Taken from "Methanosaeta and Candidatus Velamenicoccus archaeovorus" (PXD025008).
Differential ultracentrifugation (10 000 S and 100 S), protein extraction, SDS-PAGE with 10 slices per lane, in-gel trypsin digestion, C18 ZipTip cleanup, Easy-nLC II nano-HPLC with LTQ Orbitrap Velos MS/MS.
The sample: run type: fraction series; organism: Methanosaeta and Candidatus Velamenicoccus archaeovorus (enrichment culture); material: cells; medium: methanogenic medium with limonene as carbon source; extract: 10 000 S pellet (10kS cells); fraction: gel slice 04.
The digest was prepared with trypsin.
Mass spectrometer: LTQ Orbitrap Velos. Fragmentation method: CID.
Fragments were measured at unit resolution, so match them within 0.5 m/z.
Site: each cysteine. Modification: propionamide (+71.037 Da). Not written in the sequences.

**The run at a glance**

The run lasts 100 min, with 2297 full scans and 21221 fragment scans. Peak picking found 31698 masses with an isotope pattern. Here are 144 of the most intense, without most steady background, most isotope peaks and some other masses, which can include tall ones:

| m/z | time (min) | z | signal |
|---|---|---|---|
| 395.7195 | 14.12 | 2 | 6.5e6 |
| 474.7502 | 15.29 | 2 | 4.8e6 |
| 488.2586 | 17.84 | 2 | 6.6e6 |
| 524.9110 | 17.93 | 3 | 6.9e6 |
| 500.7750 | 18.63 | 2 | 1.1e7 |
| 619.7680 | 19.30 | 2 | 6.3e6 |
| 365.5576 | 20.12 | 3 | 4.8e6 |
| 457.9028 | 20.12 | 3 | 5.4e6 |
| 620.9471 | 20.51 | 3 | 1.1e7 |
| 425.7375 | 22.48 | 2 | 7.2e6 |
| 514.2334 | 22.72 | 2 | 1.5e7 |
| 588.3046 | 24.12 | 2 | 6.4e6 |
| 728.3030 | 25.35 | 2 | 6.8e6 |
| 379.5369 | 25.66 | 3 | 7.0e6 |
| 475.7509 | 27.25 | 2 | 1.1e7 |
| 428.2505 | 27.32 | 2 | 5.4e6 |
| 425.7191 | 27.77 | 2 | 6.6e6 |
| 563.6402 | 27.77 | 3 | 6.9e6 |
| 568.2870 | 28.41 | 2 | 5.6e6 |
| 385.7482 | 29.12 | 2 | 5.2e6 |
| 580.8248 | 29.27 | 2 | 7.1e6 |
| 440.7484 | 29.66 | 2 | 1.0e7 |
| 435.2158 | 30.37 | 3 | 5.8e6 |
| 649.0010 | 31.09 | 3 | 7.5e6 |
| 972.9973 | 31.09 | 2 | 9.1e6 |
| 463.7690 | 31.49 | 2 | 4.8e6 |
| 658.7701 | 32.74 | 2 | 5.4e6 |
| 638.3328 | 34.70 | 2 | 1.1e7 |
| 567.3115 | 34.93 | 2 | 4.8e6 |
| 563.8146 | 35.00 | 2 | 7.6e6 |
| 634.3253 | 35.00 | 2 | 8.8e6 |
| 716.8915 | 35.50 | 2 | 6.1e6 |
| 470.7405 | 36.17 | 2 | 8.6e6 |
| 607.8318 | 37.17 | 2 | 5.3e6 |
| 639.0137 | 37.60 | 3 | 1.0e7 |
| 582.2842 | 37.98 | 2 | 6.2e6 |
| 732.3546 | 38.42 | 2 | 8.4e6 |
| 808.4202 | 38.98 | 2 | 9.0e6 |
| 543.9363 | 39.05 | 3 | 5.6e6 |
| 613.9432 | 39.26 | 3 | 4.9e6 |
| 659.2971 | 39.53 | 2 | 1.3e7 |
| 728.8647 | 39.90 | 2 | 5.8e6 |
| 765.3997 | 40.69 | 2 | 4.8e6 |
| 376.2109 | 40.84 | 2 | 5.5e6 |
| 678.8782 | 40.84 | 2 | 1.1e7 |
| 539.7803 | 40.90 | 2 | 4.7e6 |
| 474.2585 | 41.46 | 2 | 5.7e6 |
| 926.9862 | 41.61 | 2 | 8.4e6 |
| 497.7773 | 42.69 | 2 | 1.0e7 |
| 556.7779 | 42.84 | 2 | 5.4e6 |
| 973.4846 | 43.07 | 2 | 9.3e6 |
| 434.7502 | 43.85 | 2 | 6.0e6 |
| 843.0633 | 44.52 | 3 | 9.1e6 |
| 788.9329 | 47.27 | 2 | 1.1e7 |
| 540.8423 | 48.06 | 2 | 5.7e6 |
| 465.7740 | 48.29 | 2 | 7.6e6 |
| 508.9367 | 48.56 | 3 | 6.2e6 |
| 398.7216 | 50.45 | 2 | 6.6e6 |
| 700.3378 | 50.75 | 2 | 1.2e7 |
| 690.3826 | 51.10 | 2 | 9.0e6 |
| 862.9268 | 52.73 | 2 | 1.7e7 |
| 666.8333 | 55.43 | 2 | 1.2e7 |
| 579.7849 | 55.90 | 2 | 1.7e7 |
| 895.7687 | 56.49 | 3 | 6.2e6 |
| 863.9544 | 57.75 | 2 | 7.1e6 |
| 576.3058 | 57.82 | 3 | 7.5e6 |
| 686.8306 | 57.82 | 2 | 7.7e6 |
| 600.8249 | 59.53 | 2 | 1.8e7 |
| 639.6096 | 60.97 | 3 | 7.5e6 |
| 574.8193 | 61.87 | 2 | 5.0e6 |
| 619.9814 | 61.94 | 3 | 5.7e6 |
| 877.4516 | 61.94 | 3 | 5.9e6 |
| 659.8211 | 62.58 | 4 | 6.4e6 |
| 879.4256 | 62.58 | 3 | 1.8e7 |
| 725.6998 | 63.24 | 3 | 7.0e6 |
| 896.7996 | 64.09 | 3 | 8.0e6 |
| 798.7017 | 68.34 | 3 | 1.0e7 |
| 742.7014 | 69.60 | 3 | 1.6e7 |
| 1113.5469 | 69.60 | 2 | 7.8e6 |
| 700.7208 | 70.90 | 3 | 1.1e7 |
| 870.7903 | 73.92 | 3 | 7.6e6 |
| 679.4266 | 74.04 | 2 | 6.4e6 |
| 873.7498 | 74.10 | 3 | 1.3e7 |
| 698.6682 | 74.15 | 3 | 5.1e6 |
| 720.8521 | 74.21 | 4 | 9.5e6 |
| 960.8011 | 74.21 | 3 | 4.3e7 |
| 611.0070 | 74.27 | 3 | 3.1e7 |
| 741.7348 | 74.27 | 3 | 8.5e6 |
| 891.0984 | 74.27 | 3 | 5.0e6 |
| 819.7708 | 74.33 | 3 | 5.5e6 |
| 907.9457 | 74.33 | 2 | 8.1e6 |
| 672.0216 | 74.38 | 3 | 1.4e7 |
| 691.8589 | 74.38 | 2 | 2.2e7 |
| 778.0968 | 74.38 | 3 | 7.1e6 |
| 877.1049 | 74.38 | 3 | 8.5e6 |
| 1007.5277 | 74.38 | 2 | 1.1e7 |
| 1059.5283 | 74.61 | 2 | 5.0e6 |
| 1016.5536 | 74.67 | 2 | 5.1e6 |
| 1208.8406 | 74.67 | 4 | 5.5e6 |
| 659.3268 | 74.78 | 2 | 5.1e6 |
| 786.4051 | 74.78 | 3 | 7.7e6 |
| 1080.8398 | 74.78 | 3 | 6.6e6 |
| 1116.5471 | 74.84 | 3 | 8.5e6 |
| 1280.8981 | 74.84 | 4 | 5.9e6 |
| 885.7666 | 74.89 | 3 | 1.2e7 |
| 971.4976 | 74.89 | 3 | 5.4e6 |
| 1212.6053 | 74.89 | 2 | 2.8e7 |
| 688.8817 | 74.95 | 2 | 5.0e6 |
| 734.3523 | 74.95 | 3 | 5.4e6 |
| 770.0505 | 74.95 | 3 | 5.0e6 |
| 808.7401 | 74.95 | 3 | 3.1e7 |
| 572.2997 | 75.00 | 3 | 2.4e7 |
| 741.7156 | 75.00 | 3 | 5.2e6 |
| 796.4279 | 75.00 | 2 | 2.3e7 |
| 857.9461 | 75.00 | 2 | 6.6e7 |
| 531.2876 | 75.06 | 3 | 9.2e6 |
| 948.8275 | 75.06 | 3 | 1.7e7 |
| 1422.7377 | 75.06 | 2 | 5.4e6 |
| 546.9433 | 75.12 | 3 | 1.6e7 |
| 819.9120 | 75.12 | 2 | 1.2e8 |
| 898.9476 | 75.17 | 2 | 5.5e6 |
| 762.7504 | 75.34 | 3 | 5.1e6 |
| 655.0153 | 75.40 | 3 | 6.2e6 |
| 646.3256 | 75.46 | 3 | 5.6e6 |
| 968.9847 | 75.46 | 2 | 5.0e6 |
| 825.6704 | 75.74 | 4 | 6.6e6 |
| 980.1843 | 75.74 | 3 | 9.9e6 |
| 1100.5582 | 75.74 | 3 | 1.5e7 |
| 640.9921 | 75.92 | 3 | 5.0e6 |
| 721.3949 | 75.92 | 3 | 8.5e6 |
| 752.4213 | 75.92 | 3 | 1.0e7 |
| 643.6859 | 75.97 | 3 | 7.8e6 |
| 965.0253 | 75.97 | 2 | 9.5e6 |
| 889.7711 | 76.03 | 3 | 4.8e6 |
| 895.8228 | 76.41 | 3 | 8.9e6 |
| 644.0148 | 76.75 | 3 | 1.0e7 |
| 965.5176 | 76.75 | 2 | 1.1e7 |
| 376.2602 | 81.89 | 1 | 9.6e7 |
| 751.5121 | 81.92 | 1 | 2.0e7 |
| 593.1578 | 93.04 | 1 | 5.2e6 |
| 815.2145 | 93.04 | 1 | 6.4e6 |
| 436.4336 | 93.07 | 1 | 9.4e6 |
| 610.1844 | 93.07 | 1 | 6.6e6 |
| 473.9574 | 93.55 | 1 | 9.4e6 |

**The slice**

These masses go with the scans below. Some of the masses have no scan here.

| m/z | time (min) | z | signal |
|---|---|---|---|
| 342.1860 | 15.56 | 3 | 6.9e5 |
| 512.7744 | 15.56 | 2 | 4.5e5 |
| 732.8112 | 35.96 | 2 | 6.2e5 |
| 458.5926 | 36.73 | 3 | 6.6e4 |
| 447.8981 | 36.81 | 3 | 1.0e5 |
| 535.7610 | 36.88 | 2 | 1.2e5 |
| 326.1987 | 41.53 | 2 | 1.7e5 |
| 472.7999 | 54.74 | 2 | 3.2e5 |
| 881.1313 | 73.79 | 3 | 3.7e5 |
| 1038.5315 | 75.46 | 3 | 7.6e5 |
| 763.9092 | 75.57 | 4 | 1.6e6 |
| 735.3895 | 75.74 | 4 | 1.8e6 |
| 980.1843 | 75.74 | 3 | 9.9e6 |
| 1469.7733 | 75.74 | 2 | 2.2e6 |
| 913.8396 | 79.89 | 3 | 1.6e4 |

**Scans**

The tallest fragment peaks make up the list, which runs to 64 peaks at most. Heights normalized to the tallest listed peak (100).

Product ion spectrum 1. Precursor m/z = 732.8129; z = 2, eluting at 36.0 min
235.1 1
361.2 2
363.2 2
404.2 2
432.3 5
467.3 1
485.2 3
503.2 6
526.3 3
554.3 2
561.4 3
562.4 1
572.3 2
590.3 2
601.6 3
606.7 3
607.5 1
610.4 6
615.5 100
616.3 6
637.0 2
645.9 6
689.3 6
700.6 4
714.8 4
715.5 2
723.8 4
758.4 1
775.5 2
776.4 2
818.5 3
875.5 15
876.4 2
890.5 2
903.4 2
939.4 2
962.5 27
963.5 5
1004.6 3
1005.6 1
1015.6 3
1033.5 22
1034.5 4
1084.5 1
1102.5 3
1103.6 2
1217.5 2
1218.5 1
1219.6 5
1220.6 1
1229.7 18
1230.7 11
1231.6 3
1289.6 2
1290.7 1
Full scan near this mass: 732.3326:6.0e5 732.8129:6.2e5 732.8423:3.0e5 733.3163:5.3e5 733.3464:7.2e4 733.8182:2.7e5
Proposed peptides:
1) SSAWASGEYYDTK 90%
What each peak is: 363.2 y3, 404.2 a4, 432.3 b4, 485.2 b5-H2O, 503.2 b5, 526.3 y4, 572.3 b6-H2O, 590.3 b6, 610.4 y10 2+, 645.9 y11 2+, 689.3 y5, 758.4 b8-H2O, 776.4 b8, 818.5 y6, 875.5 y7, 876.4 y7 M+1, 939.4 b9, 962.5 y8, 963.5 y8 M+1, 1015.6 y9-H2O, 1033.5 y9, 1034.5 y9 M+1, 1084.5 b10-H2O, 1102.5 b10, 1103.6 b10 M+1, 1217.5 b11, 1218.5 b11 M+1, 1219.6 y10, 1220.6 y10 M+1

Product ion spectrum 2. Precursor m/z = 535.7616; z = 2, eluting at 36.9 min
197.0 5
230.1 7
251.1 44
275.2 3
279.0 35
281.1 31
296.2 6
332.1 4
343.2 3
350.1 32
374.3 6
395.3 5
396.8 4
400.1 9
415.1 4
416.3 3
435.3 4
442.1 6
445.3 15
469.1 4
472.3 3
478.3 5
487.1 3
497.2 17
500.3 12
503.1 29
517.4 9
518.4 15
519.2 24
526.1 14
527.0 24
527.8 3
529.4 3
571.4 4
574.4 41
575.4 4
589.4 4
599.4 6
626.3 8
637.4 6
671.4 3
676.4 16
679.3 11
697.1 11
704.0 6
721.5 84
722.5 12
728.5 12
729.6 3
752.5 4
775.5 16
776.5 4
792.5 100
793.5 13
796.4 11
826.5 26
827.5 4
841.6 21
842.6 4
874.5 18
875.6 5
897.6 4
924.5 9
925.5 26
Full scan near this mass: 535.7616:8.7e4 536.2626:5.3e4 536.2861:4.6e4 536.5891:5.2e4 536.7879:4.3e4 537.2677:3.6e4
Proposed peptides:
1) DYAFEAVQK 99%
What each peak is: 251.1 a2, 275.2 y2, 279.0 b2, 332.1 b3-H2O, 350.1 b3, 374.3 y3, 396.8 y7 2+, 445.3 y4, 478.3 y8 2+, 497.2 b4, 527.0 precursor-H2O 2+, 574.4 y5, 575.4 y5 M+1, 626.3 b5, 679.3 b6-H2O, 721.5 y6, 722.5 y6 M+1, 775.5 y7-NH3, 776.5 y7-NH3 M+1, 792.5 y7, 793.5 y7 M+1, 796.4 b7, 924.5 b8

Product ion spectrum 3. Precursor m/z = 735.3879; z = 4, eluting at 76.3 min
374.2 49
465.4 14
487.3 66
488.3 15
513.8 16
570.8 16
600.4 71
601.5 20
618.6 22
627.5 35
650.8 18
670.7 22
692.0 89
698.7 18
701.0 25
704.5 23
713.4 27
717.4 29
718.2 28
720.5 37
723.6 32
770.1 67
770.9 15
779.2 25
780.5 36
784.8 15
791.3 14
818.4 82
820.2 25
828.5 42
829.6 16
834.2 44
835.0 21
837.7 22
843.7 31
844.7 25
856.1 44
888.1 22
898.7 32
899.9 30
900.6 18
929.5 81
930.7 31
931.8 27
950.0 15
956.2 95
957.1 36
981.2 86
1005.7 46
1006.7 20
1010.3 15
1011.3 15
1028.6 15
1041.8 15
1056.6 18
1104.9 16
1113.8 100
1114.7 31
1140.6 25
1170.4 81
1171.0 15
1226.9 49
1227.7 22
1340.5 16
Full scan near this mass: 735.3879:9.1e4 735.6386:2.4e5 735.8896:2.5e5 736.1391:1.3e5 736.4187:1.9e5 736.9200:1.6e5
Proposed peptides:
1) IENVLHEFSAIEGVQEDVTDIILNIK 99%
What each peak is: 374.2 y3, 465.4 y8 2+, 487.3 y4, 488.3 y4 M+1, 570.8 b10 2+, 600.4 y5, 601.5 y5 M+1, 627.5 b11 2+, 692.0 b12 2+, 701.0 y12 2+, 713.4 y6, 720.5 b13 2+, 770.1 b14 2+, 779.2 y14 2+, 828.5 y7, 829.6 y7 M+1, 834.2 b15 2+, 843.7 y15 2+, 898.7 b16 2+, 929.5 y8, 930.7 y8 M+1, 956.2 b17 2+, 1005.7 b18 2+, 1028.6 y9, 1113.8 b20 2+, 1140.6 b10, 1170.4 b21 2+, 1226.9 b22 2+

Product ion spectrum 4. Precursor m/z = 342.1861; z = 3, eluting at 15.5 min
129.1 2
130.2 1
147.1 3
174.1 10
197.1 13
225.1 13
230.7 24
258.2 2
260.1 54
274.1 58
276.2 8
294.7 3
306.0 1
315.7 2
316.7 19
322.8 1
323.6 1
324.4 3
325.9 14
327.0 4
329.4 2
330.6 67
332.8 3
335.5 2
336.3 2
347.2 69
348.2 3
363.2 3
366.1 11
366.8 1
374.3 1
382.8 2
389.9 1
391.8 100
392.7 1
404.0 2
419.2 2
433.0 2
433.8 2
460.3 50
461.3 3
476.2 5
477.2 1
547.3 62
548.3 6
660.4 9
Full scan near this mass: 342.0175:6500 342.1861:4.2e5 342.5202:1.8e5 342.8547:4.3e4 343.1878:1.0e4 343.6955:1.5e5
Proposed peptides:
1) EIGHGALAEK 99%
What each peak is: 147.1 y1, 174.1 y3 2+, 225.1 b2-H2O, 230.7 y4 2+, 258.2 y2-H2O, 274.1 b6-H2O 2+, 276.2 y2, 294.7 y6 2+, 330.6 b7-H2O 2+, 347.2 y3, 363.2 y7 2+, 366.1 b8-H2O 2+, 391.8 y8 2+, 419.2 b4-H2O, 460.3 y4, 461.3 y4 M+1, 476.2 b5-H2O, 477.2 b5-H2O M+1, 660.4 b7-H2O

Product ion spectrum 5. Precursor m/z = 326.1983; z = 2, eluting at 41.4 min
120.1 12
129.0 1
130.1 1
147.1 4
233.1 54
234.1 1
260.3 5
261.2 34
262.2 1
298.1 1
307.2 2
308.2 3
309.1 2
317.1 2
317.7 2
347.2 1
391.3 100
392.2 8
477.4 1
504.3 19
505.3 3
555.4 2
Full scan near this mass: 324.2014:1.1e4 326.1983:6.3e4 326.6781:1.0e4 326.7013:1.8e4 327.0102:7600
Proposed peptides: unidentified

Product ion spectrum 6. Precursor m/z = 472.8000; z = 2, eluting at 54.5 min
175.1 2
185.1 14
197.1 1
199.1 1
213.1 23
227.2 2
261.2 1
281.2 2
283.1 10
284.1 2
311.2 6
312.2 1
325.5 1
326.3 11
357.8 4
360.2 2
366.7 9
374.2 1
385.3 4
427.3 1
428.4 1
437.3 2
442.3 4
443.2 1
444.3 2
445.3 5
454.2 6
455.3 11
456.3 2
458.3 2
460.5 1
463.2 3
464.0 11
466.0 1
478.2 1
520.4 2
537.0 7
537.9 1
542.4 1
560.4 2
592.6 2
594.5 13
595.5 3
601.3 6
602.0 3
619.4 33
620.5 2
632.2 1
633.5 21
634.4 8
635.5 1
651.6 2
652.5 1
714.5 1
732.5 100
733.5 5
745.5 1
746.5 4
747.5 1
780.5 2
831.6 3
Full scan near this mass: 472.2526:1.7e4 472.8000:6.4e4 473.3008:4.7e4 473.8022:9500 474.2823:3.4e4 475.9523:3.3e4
Proposed peptides:
1) IVLFSPLR 99%
What each peak is: 175.1 y1, 185.1 a2, 213.1 b2, 326.3 b3, 357.8 y6-H2O 2+, 366.7 y6 2+, 385.3 y3, 445.3 a4, 454.2 y4-H2O, 455.3 y4-NH3 or b4-H2O, 464.0 precursor-H2O 2+, 619.4 y5, 620.5 y5 M+1, 732.5 y6, 733.5 y6 M+1, 831.6 y7

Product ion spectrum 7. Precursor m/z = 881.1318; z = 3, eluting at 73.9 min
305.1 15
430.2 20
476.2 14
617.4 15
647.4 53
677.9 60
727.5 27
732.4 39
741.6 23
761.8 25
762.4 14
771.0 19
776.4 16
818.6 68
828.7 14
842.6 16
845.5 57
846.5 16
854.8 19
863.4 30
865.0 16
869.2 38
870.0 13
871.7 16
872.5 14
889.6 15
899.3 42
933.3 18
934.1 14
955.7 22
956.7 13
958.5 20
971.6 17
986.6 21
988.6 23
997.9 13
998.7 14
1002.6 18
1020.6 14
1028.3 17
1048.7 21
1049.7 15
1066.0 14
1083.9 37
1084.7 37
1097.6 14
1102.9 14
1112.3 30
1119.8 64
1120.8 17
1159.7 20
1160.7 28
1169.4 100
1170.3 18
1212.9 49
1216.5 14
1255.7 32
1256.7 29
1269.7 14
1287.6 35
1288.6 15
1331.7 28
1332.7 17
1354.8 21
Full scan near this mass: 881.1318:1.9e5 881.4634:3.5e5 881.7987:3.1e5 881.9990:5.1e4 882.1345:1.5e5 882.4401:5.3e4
Proposed peptides:
1) WSVTLGTGGSAQAAPEGLLLDAAAVSAK 90%
What each peak is: 305.1 y3, 617.4 y7, 677.9 y14 2+, 732.4 y8, 842.6 b18 2+, 845.5 y9, 846.5 y9 M+1, 899.3 b19 2+, 955.7 b20 2+, 958.5 y10, 1028.3 y23 2+, 1048.7 b22 2+, 1083.9 b23 2+, 1119.8 b24 2+, 1169.4 b25 2+, 1212.9 b26 2+, 1216.5 b13, 1287.6 b14, 1288.6 b14 M+1, 1354.8 y14

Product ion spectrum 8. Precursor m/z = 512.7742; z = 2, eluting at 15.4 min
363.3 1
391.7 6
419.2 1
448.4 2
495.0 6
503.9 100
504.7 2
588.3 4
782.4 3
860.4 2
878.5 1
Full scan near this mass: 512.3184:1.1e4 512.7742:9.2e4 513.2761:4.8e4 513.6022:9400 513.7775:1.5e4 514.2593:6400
Proposed peptides:
1) EIGHGALAEK 99%
What each peak is: 391.7 y8 2+, 419.2 b4-H2O, 448.4 y9 2+, 503.9 precursor-H2O 2+, 588.3 y6, 782.4 y8, 860.4 b9-H2O

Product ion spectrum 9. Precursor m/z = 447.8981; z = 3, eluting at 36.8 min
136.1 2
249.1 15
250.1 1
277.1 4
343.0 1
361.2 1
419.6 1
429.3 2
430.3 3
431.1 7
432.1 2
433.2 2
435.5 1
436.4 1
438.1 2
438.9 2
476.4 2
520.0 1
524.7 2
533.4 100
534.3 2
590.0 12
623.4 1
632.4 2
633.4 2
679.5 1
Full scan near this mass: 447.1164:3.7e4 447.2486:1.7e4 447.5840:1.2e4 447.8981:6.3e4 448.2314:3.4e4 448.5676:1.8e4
Proposed peptides:
1) YIGRNDFDLTK 99%
What each peak is: 249.1 a2, 277.1 b2, 533.4 y9 2+, 590.0 y10 2+

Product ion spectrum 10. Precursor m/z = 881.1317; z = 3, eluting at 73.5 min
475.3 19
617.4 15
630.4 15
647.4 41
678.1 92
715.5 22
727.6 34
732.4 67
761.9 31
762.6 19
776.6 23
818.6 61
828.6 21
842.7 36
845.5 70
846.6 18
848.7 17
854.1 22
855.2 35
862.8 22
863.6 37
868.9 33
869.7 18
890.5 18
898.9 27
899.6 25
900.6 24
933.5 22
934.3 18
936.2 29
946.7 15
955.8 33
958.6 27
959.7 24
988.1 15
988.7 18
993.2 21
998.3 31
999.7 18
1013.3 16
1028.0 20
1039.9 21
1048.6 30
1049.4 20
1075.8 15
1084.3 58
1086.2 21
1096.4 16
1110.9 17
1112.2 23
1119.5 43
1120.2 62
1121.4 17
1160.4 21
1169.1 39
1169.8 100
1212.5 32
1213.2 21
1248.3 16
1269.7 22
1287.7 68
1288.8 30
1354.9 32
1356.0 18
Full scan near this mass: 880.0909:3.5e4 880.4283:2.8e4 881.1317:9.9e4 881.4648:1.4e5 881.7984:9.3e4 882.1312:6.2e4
The same precursor as scan 7 and at about the same time. Shared peaks include that scan's b26 2+, y7, y8, y9, y10, y14, y14 2+ and y23 2+.
Proposed peptides:
1) WSVTLGTGGSAQAAPEGLLLDAAAVSAK 90%
What each peak is: 475.3 y5, 617.4 y7, 678.1 y14 2+, 732.4 y8, 842.7 b18 2+, 845.5 y9, 846.6 y9 M+1, 848.7 y18 2+, 946.7 b20-H2O 2+ or b10, 955.8 b20 2+, 958.6 y10, 999.7 y22 2+, 1013.3 b21 2+, 1028.0 y23 2+, 1048.6 b22 2+, 1084.3 b23 2+, 1119.5 b24 2+, 1160.4 b25-H2O 2+, 1169.1 b25 2+, 1212.5 b26 2+, 1248.3 b27 2+, 1269.7 b14-H2O, 1287.7 b14, 1288.8 b14 M+1, 1354.9 y14, 1356.0 y14 M+1

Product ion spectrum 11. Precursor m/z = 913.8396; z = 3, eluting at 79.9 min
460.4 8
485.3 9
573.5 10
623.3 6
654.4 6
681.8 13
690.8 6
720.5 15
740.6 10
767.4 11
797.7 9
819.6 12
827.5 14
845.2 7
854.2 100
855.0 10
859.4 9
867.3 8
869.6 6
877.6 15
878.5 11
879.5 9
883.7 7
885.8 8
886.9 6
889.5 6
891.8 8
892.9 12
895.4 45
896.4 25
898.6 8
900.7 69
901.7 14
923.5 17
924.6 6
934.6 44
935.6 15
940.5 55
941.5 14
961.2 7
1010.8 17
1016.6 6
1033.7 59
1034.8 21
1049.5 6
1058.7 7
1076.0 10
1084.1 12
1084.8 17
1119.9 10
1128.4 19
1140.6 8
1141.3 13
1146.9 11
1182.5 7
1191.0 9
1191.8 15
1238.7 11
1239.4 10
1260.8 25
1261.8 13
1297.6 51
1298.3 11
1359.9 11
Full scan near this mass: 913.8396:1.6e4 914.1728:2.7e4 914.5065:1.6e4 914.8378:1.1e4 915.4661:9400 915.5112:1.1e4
Proposed peptides:
1) LQNEPMNIPETLVNLVDVFITLVK 99%
What each peak is: 460.4 y4, 485.3 b4, 573.5 y5, 690.8 b12 2+, 720.5 y6, 740.6 b13 2+, 797.7 b14 2+, 819.6 y7, 827.5 b7, 854.2 b15 2+, 900.7 y16 2+, 923.5 b8-NH3, 924.6 b8-NH3 M+1, 934.6 y8, 935.6 y8 M+1, 940.5 b8, 941.5 b8 M+1, 961.2 b17 2+, 1010.8 b18 2+, 1016.6 y9-NH3, 1033.7 y9, 1034.8 y9 M+1, 1084.1 b19 2+, 1128.4 y20 2+, 1140.6 b20 2+, 1146.9 y10, 1238.7 b22-H2O 2+, 1260.8 y11, 1261.8 y11 M+1, 1297.6 b23 2+, 1359.9 y12

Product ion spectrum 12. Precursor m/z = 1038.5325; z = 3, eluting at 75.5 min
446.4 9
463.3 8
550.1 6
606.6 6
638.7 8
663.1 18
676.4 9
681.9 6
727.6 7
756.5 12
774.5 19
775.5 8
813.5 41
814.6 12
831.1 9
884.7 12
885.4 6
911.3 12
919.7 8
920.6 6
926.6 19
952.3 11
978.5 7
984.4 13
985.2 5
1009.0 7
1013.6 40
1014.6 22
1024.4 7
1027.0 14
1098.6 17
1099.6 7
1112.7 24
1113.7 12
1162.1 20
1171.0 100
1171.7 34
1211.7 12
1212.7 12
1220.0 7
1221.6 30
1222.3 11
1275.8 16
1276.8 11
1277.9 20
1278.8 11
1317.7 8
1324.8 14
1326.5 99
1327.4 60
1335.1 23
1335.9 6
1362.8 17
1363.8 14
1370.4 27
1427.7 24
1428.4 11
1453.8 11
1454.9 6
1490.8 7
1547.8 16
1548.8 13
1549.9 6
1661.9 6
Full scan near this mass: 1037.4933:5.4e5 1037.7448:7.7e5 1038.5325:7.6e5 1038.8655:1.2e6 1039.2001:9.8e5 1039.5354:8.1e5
Proposed peptides:
1) YPDSPLTPNIILELGQSYVSLHDDLSAR 99%
What each peak is: 446.4 y4, 463.3 b4, 550.1 b10 2+, 638.7 y11 2+, 663.1 b12 2+, 676.4 y6, 681.9 y12 2+, 727.6 b13 2+, 756.5 b7-H2O, 774.5 b7 or y14 2+, 813.5 y7, 814.6 y7 M+1, 831.1 y15 2+, 884.7 y24 3+, 911.3 b17-H2O 2+, 926.6 y8, 952.3 y17 2+, 984.4 y27 3+, 1009.0 y18 2+, 1013.6 y9, 1014.6 y9 M+1, 1098.6 b10, 1099.6 b10 M+1, 1112.7 y10, 1113.7 y10 M+1, 1171.0 y21 2+, 1211.7 b11, 1220.0 b22 2+, 1221.6 y22 2+, 1275.8 y11, 1276.8 y11 M+1, 1277.9 y23 2+, 1324.8 b12, 1326.5 y24 2+, 1335.1 b24 2+, 1362.8 y12, 1363.8 y12 M+1, 1427.7 y26 2+, 1453.8 b13, 1454.9 b13 M+1, 1490.8 y13, 1547.8 y14, 1548.8 y14 M+1

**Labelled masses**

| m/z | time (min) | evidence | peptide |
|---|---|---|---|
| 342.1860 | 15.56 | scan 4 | EIGHGALAEK |
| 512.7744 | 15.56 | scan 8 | EIGHGALAEK |
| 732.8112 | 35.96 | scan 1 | SSAWASGEYYDTK |
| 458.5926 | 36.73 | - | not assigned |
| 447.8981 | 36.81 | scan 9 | YIGRNDFDLTK |
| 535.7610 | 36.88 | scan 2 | DYAFEAVQK |
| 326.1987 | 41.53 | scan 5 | not assigned |
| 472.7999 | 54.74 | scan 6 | IVLFSPLR |
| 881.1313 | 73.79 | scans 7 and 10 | WSVTLGTGGSAQAAPEGLLLDAAAVSAK |
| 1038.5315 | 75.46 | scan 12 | YPDSPLTPNIILELGQSYVSLHDDLSAR |
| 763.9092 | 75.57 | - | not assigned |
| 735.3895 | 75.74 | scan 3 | IENVLHEFSAIEGVQEDVTDIILNIK |
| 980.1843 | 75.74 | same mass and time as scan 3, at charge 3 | IENVLHEFSAIEGVQEDVTDIILNIK |
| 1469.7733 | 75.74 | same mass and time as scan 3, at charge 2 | IENVLHEFSAIEGVQEDVTDIILNIK |
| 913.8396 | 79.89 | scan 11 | LQNEPMNIPETLVNLVDVFITLVK |